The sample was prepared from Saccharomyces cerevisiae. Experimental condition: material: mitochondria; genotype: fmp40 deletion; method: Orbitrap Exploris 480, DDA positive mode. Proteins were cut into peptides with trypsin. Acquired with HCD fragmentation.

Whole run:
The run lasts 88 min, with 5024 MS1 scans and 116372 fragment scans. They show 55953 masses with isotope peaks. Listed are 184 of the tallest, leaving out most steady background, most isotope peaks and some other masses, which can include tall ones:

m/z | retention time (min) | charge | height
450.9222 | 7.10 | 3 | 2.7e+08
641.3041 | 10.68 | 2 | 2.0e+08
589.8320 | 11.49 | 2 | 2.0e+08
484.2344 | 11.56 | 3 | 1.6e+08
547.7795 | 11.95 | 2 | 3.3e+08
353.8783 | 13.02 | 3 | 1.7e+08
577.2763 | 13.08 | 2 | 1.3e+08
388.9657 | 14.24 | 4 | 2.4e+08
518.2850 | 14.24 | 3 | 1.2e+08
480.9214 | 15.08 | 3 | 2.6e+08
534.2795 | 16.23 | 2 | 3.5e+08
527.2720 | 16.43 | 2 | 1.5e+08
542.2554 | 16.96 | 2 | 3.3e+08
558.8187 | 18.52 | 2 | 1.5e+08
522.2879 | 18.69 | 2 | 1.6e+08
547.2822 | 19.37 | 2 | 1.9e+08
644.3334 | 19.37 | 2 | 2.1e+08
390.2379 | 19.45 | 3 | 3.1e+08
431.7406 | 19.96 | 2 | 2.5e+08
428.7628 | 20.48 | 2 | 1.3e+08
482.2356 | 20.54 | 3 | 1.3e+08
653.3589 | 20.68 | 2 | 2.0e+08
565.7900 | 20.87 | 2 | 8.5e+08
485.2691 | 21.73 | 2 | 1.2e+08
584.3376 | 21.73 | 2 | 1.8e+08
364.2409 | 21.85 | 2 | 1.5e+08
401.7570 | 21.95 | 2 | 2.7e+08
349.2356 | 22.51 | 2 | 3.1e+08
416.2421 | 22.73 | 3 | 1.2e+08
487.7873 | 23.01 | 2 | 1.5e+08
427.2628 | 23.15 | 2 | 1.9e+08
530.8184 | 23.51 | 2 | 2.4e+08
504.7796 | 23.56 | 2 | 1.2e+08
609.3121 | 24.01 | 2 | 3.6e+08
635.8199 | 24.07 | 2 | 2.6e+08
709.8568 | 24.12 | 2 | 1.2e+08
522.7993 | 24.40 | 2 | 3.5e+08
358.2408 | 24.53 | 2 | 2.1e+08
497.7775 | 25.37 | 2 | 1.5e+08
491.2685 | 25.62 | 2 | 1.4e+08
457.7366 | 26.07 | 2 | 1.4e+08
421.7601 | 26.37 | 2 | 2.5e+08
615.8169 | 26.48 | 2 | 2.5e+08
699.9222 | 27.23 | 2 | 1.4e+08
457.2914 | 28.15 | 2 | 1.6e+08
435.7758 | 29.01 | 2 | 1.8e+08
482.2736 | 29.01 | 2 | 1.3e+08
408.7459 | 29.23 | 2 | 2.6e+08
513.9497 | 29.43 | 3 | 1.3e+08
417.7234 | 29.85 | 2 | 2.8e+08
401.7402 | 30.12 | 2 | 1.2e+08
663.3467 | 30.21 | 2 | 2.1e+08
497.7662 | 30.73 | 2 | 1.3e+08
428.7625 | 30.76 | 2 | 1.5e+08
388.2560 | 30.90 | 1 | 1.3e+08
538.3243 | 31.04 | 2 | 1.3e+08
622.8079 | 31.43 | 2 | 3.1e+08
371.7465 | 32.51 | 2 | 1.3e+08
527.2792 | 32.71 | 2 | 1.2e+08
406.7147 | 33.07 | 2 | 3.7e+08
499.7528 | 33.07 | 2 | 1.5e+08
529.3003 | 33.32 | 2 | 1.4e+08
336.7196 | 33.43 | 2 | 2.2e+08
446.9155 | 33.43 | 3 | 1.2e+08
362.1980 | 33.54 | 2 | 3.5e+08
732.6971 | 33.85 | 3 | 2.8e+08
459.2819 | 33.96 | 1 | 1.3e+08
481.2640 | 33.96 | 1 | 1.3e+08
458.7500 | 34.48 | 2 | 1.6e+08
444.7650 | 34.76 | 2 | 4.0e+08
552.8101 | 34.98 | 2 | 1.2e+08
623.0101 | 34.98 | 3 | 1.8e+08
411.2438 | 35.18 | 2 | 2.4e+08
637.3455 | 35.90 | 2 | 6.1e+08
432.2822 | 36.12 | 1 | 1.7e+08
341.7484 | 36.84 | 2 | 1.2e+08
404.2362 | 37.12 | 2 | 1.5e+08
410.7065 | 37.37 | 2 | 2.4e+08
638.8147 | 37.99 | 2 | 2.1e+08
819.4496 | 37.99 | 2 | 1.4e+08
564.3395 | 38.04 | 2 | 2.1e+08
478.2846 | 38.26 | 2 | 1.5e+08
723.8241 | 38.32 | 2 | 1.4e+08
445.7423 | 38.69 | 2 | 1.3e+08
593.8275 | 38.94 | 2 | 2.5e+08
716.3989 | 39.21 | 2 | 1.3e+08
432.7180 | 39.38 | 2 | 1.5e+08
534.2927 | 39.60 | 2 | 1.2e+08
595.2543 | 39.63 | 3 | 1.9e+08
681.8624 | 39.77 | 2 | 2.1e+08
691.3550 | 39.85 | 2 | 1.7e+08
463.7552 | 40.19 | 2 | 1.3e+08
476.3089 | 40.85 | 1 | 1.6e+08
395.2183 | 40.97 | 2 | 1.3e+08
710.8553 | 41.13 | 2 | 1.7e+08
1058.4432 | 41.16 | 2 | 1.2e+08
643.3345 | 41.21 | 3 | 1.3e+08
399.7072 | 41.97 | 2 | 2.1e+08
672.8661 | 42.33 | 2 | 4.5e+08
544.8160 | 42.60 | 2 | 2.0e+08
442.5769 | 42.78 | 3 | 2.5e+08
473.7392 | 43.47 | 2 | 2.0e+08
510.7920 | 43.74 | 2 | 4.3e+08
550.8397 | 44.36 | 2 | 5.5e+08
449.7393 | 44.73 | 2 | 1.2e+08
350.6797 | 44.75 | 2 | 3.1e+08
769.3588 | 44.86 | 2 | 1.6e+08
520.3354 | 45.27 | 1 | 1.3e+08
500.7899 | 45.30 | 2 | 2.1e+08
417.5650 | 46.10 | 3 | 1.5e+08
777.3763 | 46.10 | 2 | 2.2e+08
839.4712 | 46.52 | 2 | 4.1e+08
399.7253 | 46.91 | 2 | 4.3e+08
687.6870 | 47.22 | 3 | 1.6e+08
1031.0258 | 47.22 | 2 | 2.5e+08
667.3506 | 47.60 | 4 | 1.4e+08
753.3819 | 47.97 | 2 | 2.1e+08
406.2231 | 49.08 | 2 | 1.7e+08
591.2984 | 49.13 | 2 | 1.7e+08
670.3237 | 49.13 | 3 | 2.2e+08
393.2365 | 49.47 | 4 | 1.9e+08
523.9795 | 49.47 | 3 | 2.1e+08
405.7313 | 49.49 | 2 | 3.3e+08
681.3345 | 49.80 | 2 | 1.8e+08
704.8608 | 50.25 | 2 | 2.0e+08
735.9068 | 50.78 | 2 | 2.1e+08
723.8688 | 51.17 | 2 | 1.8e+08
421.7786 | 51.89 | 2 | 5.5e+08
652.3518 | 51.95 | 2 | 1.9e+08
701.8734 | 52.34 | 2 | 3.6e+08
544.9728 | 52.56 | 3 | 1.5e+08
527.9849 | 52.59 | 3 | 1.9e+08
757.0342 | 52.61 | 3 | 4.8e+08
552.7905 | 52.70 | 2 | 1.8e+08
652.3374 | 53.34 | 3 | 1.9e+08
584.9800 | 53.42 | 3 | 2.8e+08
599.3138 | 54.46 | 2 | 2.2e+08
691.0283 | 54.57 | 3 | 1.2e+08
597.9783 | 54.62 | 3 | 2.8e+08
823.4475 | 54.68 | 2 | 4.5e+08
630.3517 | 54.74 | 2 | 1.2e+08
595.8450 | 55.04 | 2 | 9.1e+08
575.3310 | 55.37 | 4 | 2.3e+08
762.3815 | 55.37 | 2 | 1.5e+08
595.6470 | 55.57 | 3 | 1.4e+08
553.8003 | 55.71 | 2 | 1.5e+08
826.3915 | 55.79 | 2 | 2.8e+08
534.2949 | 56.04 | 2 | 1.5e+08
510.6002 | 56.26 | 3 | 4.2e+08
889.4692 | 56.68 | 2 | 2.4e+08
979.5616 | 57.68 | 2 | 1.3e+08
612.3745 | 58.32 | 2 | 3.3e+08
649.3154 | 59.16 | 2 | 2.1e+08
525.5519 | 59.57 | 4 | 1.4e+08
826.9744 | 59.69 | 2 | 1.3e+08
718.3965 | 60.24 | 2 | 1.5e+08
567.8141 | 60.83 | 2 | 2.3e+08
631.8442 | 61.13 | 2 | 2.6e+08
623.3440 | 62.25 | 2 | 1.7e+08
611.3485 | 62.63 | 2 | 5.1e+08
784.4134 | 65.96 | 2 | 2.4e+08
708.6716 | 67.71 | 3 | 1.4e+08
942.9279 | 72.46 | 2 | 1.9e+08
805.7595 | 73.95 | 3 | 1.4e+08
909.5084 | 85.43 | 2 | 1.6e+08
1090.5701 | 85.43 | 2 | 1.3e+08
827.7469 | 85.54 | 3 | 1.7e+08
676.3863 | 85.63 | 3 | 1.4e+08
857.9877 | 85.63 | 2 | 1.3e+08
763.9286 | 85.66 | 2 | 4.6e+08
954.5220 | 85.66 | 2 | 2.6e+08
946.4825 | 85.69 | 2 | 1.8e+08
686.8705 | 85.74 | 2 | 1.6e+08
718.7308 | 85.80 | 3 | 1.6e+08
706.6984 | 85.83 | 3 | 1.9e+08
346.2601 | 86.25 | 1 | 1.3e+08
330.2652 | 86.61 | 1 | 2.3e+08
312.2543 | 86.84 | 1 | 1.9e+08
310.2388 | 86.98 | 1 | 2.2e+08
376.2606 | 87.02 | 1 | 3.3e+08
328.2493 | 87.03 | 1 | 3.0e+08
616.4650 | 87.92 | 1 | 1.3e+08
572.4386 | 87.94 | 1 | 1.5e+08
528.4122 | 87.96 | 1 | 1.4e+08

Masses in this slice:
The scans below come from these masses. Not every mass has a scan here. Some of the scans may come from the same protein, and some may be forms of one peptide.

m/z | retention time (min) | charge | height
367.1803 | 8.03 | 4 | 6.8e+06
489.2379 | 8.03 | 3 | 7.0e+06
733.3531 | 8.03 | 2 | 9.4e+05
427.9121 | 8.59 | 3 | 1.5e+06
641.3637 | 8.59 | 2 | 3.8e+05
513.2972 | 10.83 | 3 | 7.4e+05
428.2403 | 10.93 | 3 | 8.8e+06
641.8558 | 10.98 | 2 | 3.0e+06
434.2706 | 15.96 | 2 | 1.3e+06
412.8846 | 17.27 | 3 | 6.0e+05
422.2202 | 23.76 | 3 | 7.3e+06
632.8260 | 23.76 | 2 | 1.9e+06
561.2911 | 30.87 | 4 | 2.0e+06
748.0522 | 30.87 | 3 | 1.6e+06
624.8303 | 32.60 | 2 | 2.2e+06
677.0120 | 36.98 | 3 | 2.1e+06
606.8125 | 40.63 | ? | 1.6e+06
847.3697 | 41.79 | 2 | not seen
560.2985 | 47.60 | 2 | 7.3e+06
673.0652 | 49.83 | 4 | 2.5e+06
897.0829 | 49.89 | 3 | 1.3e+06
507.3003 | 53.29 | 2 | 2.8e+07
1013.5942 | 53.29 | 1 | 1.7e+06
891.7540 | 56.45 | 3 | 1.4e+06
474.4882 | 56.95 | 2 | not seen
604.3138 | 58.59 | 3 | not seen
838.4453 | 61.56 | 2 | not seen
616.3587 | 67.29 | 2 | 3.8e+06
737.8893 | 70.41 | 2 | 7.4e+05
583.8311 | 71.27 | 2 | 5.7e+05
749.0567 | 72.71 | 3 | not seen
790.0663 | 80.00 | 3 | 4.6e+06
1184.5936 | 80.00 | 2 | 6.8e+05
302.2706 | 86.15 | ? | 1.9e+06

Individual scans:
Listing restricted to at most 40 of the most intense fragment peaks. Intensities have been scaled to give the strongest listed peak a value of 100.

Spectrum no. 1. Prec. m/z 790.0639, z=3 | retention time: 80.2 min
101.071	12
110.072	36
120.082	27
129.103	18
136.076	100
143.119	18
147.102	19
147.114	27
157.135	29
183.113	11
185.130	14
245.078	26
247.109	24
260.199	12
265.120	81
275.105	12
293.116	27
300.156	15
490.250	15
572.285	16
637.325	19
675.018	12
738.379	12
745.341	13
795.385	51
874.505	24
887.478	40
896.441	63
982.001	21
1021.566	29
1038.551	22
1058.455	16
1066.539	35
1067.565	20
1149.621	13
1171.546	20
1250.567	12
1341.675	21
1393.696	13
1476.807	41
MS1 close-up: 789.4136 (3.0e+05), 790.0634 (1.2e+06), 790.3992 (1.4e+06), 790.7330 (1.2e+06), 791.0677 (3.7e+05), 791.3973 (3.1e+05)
Annotation:
110.072: imm(H)
120.082: imm(F)
129.103: y1-H2O
136.076: imm(Y)
147.114: y1
245.078: internal DE
265.120: a2
275.105: b2-H2O
293.116: b2
490.250: y4
637.325: y5
738.379: y6
795.385: y7
896.441: y8
982.001: y18++
1038.551: y19++
1058.455: b9-H2O
1066.539: y10
1171.546: b10-H2O
1341.675: b12-H2O
1476.807: y14
Interpretation: EYLSDFHPSILGLTGTFDEVK
Match probability: 0.99
Other contenders: none in contention
Source protein: Protein SCO1, mitochondrial (SCO1, P23833)

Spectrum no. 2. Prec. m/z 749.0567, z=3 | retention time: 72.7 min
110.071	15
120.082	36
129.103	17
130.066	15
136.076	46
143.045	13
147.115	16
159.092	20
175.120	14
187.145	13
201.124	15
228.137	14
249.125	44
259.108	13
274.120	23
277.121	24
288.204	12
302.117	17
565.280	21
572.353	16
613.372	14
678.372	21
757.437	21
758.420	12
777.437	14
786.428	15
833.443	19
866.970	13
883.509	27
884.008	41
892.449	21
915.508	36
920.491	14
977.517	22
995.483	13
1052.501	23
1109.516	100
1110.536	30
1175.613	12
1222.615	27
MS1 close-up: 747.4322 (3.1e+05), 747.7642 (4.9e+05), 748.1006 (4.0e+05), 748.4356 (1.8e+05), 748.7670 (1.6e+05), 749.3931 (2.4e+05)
Annotation:
110.071: imm(H)
159.092: imm(W)
175.120: y1
274.120: a2
288.204: y2
302.117: b2
613.372: y5
866.970: y15++
883.509: y16-CH4SO++
884.008: y16-CH4SO++ isotope
915.508: y16++
1222.615: y10-NH3
Interpretation: DWNPPLGLLHM[Oxidation]ENVPVELR
Match probability: 0.90
Other contenders: none in contention
Source protein: UPF0651 protein YPL107W, mitochondrial (YPL107W, Q02873)

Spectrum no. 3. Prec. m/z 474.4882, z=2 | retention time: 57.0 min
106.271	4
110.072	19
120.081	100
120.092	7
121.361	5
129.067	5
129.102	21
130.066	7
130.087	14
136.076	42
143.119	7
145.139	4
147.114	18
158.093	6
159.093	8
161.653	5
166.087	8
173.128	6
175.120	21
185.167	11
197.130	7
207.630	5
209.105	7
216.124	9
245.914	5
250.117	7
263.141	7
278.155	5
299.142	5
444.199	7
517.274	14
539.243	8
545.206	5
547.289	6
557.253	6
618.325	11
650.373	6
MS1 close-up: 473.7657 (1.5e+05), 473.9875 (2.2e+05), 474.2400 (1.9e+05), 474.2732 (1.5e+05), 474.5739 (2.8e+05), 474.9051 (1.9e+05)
Annotation: no assignments
Interpretation: unknown

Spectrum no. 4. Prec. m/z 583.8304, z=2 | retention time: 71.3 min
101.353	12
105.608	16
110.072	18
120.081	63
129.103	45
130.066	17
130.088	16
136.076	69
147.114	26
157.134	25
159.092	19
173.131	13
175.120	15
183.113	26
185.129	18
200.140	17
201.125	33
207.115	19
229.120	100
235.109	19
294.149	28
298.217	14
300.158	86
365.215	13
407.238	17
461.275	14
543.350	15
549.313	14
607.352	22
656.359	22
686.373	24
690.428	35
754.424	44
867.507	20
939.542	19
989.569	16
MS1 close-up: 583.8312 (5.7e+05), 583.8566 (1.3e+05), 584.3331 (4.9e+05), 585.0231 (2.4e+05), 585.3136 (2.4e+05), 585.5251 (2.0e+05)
Annotation:
120.081: imm(F)
129.103: y1-H2O
130.088: y1-NH3
147.114: y1
157.134: internal AL-CO
185.129: internal AL
201.125: a2
207.115: internal FS-CO
229.120: b2
235.109: internal FS
294.149: y2
300.158: b3
407.238: y3
607.352: y5
690.428: y6-CH4SO
754.424: y6
867.507: y7
989.569: y9-CH4SO
Interpretation: LDALFSIIM[Oxidation]K
Match probability: 0.99
Other contenders: none in contention
Source protein: Kynurenine 3-monooxygenase (BNA4, P38169)

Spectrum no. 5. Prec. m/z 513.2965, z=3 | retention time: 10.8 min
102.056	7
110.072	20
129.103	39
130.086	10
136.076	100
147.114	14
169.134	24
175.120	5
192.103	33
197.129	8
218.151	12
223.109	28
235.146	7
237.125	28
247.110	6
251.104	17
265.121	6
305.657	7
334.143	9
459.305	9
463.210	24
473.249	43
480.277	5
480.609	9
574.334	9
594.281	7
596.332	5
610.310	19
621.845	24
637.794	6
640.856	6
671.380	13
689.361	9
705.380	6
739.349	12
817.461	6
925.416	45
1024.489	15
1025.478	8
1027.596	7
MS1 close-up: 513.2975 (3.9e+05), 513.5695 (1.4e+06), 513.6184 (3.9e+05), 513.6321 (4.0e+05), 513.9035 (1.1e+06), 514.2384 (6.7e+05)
Annotation:
169.134: a2
175.120: y1
197.129: b2
459.305: y4
480.277: y14+++
480.609: y14+++ isotope
574.334: y5
621.845: y12++
671.380: y13++
689.361: y6
817.461: y7
1027.596: y9
Interpretation: VPVGGTPIKDN[Deamidated]GKVR
Match probability: 0.98
Other contenders: none in contention
Source protein: Protein SCO1, mitochondrial (SCO1, P23833)

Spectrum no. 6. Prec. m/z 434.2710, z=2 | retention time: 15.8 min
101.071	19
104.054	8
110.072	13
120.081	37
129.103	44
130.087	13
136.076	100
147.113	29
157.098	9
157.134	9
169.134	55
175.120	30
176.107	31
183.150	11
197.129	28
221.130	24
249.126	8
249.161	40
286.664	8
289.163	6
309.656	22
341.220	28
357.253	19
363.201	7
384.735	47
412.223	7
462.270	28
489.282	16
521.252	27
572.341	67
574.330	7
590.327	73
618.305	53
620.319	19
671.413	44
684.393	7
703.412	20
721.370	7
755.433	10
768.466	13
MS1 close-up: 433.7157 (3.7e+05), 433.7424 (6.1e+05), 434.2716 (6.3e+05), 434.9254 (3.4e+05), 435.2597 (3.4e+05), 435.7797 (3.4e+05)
Annotation:
129.103: y1-H2O
130.087: y1-NH3
147.113: y1
157.098: internal VG
169.134: a2
197.129: b2
249.161: y5-H2O++
357.253: y3
384.735: y8++
412.223: internal PVGGT
572.341: y6
590.327: b7-H2O
671.413: y7
703.412: b8-H2O
768.466: y8
Interpretation: VPVGGTPIK
Match probability: 0.99
Other contenders: none in contention
Source protein: Protein SCO1, mitochondrial (SCO1, P23833)
Likely co-fragmented peptide: M[Oxidation]TMSLGGR [z=2] - y1 175.120, y3 289.163, y5 489.282, y6 620.319, y7 721.370

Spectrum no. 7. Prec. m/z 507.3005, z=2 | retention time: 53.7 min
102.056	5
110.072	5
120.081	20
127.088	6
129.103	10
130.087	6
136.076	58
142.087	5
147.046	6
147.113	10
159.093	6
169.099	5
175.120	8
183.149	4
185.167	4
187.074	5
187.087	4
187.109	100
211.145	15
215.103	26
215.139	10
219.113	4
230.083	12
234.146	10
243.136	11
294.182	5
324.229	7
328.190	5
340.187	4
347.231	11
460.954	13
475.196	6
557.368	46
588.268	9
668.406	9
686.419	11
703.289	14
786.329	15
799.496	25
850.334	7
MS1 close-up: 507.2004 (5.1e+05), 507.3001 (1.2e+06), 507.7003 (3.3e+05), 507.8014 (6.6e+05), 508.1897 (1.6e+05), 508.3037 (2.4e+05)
Annotation:
102.056: imm(E)
129.103: y1-H2O
130.087: y1-NH3
147.113: y1
183.149: internal PL-CO
187.109: a2
211.145: internal PL
215.103: b2
215.139: internal LE-CO
234.146: y2
243.136: internal LE
324.229: internal PLL
328.190: b3
340.187: internal LEP
347.231: y3
557.368: y5
668.406: y6-H2O
799.496: y7
Interpretation: DVLEPLLSK
Match probability: 0.99
Other contenders: none in contention
Source protein: Aminomethyltransferase, mitochondrial (GCV1, P48015)

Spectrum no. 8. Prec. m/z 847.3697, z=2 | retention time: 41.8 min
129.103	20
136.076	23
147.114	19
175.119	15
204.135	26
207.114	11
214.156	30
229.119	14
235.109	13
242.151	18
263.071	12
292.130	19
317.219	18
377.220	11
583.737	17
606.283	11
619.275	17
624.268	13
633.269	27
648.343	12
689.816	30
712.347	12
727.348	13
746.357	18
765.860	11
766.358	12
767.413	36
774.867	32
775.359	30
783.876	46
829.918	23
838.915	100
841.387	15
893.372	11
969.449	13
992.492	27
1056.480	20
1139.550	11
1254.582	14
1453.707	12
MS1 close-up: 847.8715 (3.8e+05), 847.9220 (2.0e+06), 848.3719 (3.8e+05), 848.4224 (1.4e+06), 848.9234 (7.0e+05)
Annotation:
136.076: imm(Y)
175.119: y1
229.119: b2
712.347: y5
841.387: y6
969.449: y7
1056.480: y8
1139.550: y9-CH4SO
1254.582: y10-CH4SO
Interpretation: VEM[Oxidation]DFSQEYM[Oxidation]NLR
Match probability: 0.90
Other contenders: none in contention
Source protein: Kynurenine 3-monooxygenase (BNA4, P38169)

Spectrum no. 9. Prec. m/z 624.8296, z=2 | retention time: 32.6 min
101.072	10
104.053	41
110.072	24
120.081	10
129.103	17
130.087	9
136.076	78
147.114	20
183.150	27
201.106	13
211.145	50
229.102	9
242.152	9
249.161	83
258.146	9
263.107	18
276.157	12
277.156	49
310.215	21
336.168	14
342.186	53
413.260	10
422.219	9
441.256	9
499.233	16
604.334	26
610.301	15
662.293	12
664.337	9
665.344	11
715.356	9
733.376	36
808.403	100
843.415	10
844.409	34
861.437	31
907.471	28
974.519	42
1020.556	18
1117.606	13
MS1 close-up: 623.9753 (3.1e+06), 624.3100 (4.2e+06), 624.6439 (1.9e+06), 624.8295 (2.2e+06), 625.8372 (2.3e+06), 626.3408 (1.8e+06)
Annotation:
104.053: imm(M)
110.072: imm(H)
129.103: y1-H2O
130.087: y1-NH3
136.076: imm(Y)
147.114: y1
183.150: internal PL-CO
201.106: a2
211.145: internal PL
229.102: b2
310.215: internal PLV
336.168: internal PTH
342.186: b3
413.260: a4
441.256: b4
499.233: internal PTHY
610.301: y4
662.293: internal PTHYY
808.403: y6
907.471: y7
1020.556: y8
1117.606: y9
Interpretation: MPLVPTHYYK
Match probability: 0.99
Other contenders: none in contention
Source protein: Aminomethyltransferase, mitochondrial (GCV1, P48015)

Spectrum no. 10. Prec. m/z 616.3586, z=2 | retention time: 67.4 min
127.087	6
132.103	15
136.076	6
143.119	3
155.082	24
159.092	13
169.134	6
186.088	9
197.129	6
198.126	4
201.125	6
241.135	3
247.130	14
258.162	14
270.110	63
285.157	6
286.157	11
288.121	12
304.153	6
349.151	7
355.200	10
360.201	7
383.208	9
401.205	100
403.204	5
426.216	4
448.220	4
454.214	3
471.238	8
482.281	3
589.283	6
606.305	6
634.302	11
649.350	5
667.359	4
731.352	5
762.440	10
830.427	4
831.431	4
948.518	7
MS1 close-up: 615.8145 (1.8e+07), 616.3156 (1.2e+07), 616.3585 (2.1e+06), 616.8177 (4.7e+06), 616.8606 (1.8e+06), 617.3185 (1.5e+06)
Annotation:
143.119: a2
159.092: imm(W)
304.153: y3-NH3
649.350: y6
762.440: y7
948.518: y8
Interpretation: LGLWLNTLSSK
Match probability: 0.90
Other contenders: none in contention
Source protein: Protein SCO1, mitochondrial (SCO1, P23833)

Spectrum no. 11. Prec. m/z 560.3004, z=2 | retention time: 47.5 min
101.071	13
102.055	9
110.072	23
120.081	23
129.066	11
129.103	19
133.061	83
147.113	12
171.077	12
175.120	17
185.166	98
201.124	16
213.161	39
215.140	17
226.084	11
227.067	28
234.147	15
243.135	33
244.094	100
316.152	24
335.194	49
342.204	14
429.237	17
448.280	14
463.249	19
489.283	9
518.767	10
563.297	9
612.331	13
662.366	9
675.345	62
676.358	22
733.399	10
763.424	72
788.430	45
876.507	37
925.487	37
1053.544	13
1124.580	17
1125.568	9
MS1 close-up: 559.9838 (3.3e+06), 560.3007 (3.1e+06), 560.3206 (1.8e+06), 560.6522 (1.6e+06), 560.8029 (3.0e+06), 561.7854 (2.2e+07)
Annotation:
101.071: imm(Q)
129.103: y1-H2O
147.113: y1
226.084: b2-H2O
227.067: b2-NH3
234.147: y2
244.094: b2
316.152: internal ISD
335.194: y3
342.204: internal DLI
429.237: internal ISDL
448.280: y4
763.424: y7
876.507: y8
Interpretation: DQISDLITSK
Match probability: 0.99
Other contenders: none in contention
Source protein: Kynurenine 3-monooxygenase (BNA4, P38169)

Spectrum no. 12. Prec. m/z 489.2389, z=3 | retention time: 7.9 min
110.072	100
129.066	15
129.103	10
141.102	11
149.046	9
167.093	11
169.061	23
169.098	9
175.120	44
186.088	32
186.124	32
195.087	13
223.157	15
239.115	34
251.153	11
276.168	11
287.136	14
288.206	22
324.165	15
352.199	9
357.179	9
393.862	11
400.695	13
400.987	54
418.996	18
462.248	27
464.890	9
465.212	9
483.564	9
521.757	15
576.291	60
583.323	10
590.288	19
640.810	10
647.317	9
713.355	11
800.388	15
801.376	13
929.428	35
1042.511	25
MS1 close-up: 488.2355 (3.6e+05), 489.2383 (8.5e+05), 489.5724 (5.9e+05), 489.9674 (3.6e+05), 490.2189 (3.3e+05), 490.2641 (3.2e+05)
Annotation:
110.072: imm(H)
169.061: b2-NH3
175.120: y1
186.088: b2
223.157: internal HI-CO
239.115: internal TH
251.153: internal HI
276.168: y2
287.136: b3
352.199: internal THI
357.179: y5++
393.862: y9+++
400.695: y6++
462.248: y3
465.212: y7++
483.564: parent-NH3+++
521.757: y8++
576.291: y4
590.288: y9++
640.810: y10++
713.355: y5
800.388: y6
929.428: y7
1042.511: y8
Interpretation: GQTHIESHNWTR
Match probability: 0.99
Other contenders: none in contention
Source protein: Aminomethyltransferase, mitochondrial (GCV1, P48015)

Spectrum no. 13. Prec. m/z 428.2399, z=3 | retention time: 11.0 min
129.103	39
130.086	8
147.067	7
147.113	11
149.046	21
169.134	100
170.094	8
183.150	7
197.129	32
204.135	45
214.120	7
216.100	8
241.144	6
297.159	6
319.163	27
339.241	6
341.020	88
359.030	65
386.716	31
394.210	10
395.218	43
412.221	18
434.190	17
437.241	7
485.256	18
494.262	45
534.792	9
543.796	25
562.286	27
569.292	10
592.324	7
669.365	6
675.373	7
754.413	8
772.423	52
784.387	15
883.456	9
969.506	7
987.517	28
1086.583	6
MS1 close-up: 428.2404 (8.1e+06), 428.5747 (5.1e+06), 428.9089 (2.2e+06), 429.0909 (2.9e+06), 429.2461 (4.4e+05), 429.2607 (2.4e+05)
Compared with scan 5, the neutral mass is about 255.17 Da lighter. Shared peaks include scan 5's b2. Shifted by that mass: that scan's y4 to 204.135 (y2 here), y5 to 319.163 (y3 here), y6 to 434.190 (y4 here), y7 to 562.286 (y5 here), y9 to 772.423 (y7 here).
Annotation:
129.103: y1-H2O
130.086: y1-NH3
147.113: y1
169.134: a2
197.129: b2
204.135: y2
214.120: internal VGG
216.100: internal GGT
319.163: y3
339.241: internal PIK
386.716: y7++
395.218: y12+++
412.221: internal PVGGT
434.190: y4
437.241: y8++
485.256: y10-H2O++
494.262: y10++
534.792: y11-H2O++
543.796: y11++
562.286: y5
569.292: internal PIKDN[Deamidated]
592.324: y12++
675.373: y6
754.413: y7-H2O
772.423: y7
969.506: y10-H2O
987.517: y10
1086.583: y11
Interpretation: VPVGGTPIKDN[Deamidated]GK
Match probability: 0.99
Other contenders: none in contention
Source protein: Protein SCO1, mitochondrial (SCO1, P23833)

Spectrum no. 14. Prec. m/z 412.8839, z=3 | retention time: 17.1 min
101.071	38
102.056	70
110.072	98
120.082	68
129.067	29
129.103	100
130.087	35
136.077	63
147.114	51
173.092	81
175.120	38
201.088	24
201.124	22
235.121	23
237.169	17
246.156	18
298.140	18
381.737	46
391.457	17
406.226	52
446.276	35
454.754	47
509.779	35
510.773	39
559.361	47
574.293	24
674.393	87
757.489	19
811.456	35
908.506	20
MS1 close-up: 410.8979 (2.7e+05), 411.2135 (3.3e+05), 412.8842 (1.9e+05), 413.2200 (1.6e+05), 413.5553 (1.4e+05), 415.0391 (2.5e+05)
Annotation:
101.071: imm(Q)
102.056: imm(E)
110.072: imm(H)
173.092: a2
175.120: y1
201.088: b2
201.124: internal LS
235.121: internal PH
406.226: y7++
446.276: y4
454.754: y8++
509.779: y9-H2O++
559.361: y5
574.293: y10-H2O++
674.393: y6
811.456: y7
908.506: y8
Interpretation: AEQPHDLSAIR
Match probability: 0.99
Other contenders: none in contention
Source protein: UPF0651 protein YPL107W, mitochondrial (YPL107W, Q02873)

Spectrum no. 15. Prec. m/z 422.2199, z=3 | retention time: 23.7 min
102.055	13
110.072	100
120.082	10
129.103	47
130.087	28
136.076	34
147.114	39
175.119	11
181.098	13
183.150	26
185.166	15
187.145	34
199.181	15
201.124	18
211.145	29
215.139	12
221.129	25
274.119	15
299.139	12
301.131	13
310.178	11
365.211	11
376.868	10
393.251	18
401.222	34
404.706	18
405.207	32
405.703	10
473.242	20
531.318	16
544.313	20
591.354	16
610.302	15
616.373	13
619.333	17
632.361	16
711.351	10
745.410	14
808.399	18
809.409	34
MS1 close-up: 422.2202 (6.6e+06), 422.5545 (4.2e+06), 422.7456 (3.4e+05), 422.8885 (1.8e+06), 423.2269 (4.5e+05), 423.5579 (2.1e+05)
Relative to scan 9, this peptide measures about 15.99 Da heavier. Recurring here: scan 9's y1, y4 and y6.
Annotation:
110.072: imm(H)
129.103: y1-H2O
130.087: y1-NH3
136.076: imm(Y)
147.114: y1
181.098: b2-CH4SO
310.178: y2
393.251: b4-CH4SO
404.706: y6++
473.242: y3
591.354: b6-CH4SO
610.302: y4
711.351: y5
808.399: y6
Interpretation: M[Oxidation]PLVPTHYYK
Match probability: 0.99
Other contenders: none in contention
Source protein: Aminomethyltransferase, mitochondrial (GCV1, P48015)

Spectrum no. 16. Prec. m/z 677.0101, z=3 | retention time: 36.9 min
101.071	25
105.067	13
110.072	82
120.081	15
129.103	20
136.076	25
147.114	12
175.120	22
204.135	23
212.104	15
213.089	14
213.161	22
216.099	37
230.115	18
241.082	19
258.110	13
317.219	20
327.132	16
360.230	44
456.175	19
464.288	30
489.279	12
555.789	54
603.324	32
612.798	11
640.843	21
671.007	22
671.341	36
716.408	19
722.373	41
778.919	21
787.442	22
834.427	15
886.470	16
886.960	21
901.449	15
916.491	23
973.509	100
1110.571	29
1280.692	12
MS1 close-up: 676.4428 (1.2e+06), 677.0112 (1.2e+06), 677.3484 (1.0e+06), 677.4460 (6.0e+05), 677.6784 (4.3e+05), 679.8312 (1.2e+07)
Annotation:
101.071: a1
110.072: imm(H)
136.076: imm(Y)
175.120: y1
216.099: internal SQ
230.115: a2
241.082: b2-NH3
258.110: b2
327.132: b3-H2O
456.175: b4-NH3
489.279: y4
555.789: y10++
603.324: y5
612.798: b11-H2O++
640.843: y12++
671.007: parent-H2O+++
671.341: parent-NH3+++
716.408: y6
722.373: y13++
778.919: y14++
787.442: y7
834.427: y15-NH3++
886.470: y16++
901.449: b8-H2O
916.491: y8
973.509: y9
1110.571: y10
1280.692: y12
Interpretation: QESQLYGLHGEAINSINR
Match probability: 0.99
Other contenders: none in contention
Source protein: Kynurenine 3-monooxygenase (BNA4, P38169)

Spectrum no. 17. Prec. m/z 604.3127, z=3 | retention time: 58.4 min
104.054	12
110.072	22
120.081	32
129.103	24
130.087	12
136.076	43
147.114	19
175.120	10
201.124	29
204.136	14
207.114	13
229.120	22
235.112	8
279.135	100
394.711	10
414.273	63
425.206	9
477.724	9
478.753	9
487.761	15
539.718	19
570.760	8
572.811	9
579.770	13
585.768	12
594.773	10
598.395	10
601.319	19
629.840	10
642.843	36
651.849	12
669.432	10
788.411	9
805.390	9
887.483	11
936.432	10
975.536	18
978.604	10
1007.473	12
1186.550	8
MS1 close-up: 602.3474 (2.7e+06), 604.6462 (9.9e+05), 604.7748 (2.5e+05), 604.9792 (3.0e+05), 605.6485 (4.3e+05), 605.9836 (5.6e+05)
Annotation:
104.054: imm(M)
110.072: imm(H)
136.076: imm(Y)
201.124: internal SL
229.120: internal DL
279.135: y2
394.711: b7++
478.753: b9-H2O++
487.761: b9++
572.811: b11++
601.319: b12++
642.843: b13-H2O++
651.849: b13++
788.411: b7
887.483: b8
Interpretation: TALHDLHVSLGGTMVPY
Match probability: 0.90
Other contenders: none in contention
Source protein: Aminomethyltransferase, mitochondrial (GCV1, P48015)

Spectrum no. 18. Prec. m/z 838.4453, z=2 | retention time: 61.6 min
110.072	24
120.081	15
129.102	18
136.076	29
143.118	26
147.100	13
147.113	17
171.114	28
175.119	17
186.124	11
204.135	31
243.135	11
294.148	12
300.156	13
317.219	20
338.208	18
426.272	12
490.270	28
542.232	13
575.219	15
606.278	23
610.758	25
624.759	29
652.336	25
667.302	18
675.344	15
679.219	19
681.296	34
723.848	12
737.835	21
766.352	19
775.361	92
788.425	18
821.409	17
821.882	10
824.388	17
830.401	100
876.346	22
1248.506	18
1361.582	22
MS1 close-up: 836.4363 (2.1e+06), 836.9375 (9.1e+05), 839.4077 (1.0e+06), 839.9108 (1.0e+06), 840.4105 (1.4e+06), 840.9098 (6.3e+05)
Annotation:
120.081: imm(F)
129.102: y1-H2O
143.118: a2
147.113: y1
171.114: b2
294.148: y2
300.156: b3
426.272: y4-CH4SO
490.270: y4
675.344: y6
775.361: b7
788.425: y7
Interpretation: AVEFAEQLLANPVM[Oxidation]K
Match probability: 0.99
Other contenders: none in contention
Source protein: Aminomethyltransferase, mitochondrial (GCV1, P48015)

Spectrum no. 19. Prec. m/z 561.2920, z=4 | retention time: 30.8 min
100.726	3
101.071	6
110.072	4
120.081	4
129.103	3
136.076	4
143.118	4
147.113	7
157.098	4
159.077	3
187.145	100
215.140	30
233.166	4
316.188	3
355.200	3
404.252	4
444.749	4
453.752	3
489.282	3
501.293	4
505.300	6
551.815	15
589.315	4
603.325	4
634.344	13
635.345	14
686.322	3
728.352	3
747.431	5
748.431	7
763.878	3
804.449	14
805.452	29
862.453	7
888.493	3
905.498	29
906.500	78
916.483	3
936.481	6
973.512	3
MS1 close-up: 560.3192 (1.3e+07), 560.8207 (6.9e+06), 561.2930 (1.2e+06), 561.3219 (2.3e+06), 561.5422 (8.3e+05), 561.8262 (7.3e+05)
Compared with scan 16, the neutral mass is about 213.13 Da heavier. Shared peaks include scan 16's y4, y5, y8 and y9.
Annotation:
101.071: imm(Q)
110.072: imm(H)
136.076: imm(Y)
489.282: y4
603.325: y5
686.322: b6
728.352: b13++
763.878: b14++
916.483: y8
973.512: y9
Interpretation: GRQESQLYGLHGEAINSINR
Match probability: 0.90
Other contenders: none in contention
Source protein: Kynurenine 3-monooxygenase (BNA4, P38169)

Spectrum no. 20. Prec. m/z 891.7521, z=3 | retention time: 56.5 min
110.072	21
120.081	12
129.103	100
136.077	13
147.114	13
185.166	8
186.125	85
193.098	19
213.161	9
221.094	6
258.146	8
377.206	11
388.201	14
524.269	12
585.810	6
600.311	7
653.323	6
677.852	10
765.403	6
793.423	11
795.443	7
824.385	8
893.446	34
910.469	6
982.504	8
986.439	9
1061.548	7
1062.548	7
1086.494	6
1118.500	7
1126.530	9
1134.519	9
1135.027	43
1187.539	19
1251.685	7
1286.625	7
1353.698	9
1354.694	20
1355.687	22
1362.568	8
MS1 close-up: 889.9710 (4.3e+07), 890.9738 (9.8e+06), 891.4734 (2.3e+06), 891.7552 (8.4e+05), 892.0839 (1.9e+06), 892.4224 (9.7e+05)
Annotation:
110.072: imm(H)
120.081: imm(F)
129.103: y1-H2O
136.077: imm(Y)
147.114: y1
193.098: a2
221.094: b2
258.146: y2-H2O
377.206: y3
388.201: b4-H2O
524.269: y4
653.323: y5
824.385: y7
1061.548: b11
1062.548: b11 isotope
1118.500: y9
1134.519: y20++
1362.568: y11
Interpretation: GYGKPSLGGPFHLEDMYGNEFTEK
Match probability: 0.90
Other contenders: none in contention
Source protein: Protein SCO1, mitochondrial (SCO1, P23833)

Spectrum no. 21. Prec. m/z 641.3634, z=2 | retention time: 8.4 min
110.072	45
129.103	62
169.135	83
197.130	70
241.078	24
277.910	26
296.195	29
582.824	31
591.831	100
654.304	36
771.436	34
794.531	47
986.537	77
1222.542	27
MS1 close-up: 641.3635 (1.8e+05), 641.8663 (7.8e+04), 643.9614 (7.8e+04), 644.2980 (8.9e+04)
Against scan 13, this peptide measures about 0.99 Da lighter. Recurring here: scan 13's b2. Moved by the same mass, divided by the ion's charge: that scan's y7 to 771.436, y10 to 986.537, y12++ to 591.831.
Annotation:
129.103: y1-H2O
169.135: a2
197.130: b2
296.195: b3
582.824: y12-H2O++
591.831: y12++
771.436: y7
986.537: y10
Interpretation: VPVGGTPIKDNGK
Match probability: 0.90
Other contenders: none in contention
Source protein: Protein SCO1, mitochondrial (SCO1, P23833)

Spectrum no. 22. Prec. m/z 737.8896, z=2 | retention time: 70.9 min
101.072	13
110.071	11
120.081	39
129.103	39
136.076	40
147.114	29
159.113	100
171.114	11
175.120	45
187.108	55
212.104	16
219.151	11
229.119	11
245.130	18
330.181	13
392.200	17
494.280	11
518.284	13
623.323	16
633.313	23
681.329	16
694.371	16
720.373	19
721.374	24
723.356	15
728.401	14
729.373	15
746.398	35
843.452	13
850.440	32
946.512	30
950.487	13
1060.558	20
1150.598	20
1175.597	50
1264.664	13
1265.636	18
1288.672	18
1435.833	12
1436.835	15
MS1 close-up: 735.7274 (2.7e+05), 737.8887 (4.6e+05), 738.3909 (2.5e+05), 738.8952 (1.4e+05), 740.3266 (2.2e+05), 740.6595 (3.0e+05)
Annotation:
129.103: y1-H2O
147.114: y1
159.113: a2
187.108: b2
229.119: internal LN[Deamidated]
518.284: y4
633.313: y5
694.371: y12++
746.398: y6
946.512: y8
1060.558: y9
1175.597: y10
1288.672: y11
Interpretation: SVLN[Deamidated]NSLLDELEK
Match probability: 0.98
Other contenders: none in contention
Source protein: Kynurenine 3-monooxygenase (BNA4, P38169)

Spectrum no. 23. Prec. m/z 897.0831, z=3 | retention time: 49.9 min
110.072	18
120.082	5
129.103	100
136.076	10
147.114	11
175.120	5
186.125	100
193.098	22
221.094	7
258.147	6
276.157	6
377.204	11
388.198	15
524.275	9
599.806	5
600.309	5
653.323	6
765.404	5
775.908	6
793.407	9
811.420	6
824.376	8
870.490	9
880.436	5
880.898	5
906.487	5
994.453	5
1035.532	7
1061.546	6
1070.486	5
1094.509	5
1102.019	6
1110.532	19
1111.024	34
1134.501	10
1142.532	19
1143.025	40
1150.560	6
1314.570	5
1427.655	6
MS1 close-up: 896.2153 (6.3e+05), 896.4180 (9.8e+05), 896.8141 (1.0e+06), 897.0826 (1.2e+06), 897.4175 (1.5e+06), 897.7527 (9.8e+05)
Compared with scan 20, this peptide measures about 15.99 Da heavier. Recurring here: scan 20's b2, b11, y1, y3, y4, y5 and y7. Moved by the same mass, divided by the ion's charge: that scan's y9 to 1134.501, y20++ to 1142.532.
Annotation:
110.072: imm(H)
120.082: imm(F)
129.103: y1-H2O
136.076: imm(Y)
147.114: y1
193.098: a2
221.094: b2
258.147: y2-H2O
276.157: y2
377.204: y3
388.198: b4-H2O
524.275: y4
599.806: b12++
600.309: b12++ isotope
653.323: y5
824.376: y7
1061.546: b11
1070.486: y9-CH4SO
1134.501: y9
1142.532: y20++
1143.025: y20++ isotope
Interpretation: GYGKPSLGGPFHLEDM[Oxidation]YGNEFTEK
Match probability: 0.90
Other contenders: none in contention
Source protein: Protein SCO1, mitochondrial (SCO1, P23833)

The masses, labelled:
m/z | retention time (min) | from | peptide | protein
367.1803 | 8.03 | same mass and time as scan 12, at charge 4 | GQTHIESHNWTR | GCV1
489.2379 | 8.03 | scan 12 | GQTHIESHNWTR | GCV1
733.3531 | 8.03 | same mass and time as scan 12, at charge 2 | GQTHIESHNWTR | GCV1
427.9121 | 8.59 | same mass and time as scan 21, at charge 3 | VPVGGTPIKDNGK | SCO1
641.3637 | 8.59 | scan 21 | VPVGGTPIKDNGK | SCO1
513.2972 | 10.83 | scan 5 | VPVGGTPIKDN[Deamidated]GKVR | SCO1
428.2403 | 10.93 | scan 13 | VPVGGTPIKDN[Deamidated]GK | SCO1
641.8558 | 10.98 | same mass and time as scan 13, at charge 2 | VPVGGTPIKDN[Deamidated]GK | SCO1
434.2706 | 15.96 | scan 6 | VPVGGTPIK | SCO1
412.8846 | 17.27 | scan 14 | AEQPHDLSAIR | YPL107W
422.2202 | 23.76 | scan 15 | M[Oxidation]PLVPTHYYK | GCV1
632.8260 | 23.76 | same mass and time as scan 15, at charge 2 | M[Oxidation]PLVPTHYYK | GCV1
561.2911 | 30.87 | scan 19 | GRQESQLYGLHGEAINSINR | BNA4
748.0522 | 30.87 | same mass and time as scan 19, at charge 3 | GRQESQLYGLHGEAINSINR | BNA4
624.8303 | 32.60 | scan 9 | MPLVPTHYYK | GCV1
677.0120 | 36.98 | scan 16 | QESQLYGLHGEAINSINR | BNA4
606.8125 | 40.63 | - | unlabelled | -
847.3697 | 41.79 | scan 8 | VEM[Oxidation]DFSQEYM[Oxidation]NLR | BNA4
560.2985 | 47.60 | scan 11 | DQISDLITSK | BNA4
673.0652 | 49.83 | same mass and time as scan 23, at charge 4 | GYGKPSLGGPFHLEDM[Oxidation]YGNEFTEK | SCO1
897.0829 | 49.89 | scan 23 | GYGKPSLGGPFHLEDM[Oxidation]YGNEFTEK | SCO1
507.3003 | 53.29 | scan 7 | DVLEPLLSK | GCV1
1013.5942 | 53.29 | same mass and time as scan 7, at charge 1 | DVLEPLLSK | GCV1
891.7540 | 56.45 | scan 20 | GYGKPSLGGPFHLEDMYGNEFTEK | SCO1
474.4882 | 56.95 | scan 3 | unlabelled | -
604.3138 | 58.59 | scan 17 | TALHDLHVSLGGTMVPY | GCV1
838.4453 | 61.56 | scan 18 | AVEFAEQLLANPVM[Oxidation]K | GCV1
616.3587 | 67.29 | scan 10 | LGLWLNTLSSK | SCO1
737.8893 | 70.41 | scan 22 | SVLN[Deamidated]NSLLDELEK | BNA4
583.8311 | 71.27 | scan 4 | LDALFSIIM[Oxidation]K | BNA4
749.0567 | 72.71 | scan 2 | DWNPPLGLLHM[Oxidation]ENVPVELR | YPL107W
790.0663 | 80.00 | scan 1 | EYLSDFHPSILGLTGTFDEVK | SCO1
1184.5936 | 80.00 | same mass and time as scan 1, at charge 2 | EYLSDFHPSILGLTGTFDEVK | SCO1
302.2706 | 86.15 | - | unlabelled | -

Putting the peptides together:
- Scans 1, 5, 6, 10, 13, 20, 21 and 23: 6 peptides of Protein SCO1, mitochondrial (SCO1, P23833). These scans cover residues 51-65, 109-132, 159-169 and 193-213 of its 295 residues.
- Scans 2 and 14: 2 peptides of UPF0651 protein YPL107W, mitochondrial (YPL107W, Q02873). These scans cover residues 127-145 and 156-166 of its 248 residues.
- Scans 4, 8, 11, 16, 19 and 22: 6 peptides of Kynurenine 3-monooxygenase (BNA4, P38169). These scans cover residues 90-122, 182-194, 250-259 and 392-401 of its 460 residues.
- Scans 7, 9, 12, 15, 17 and 18: 5 peptides of Aminomethyltransferase, mitochondrial (GCV1, P48015). These scans cover residues 19-35, 46-57, 173-181, 229-243 and 390-399 of its 400 residues.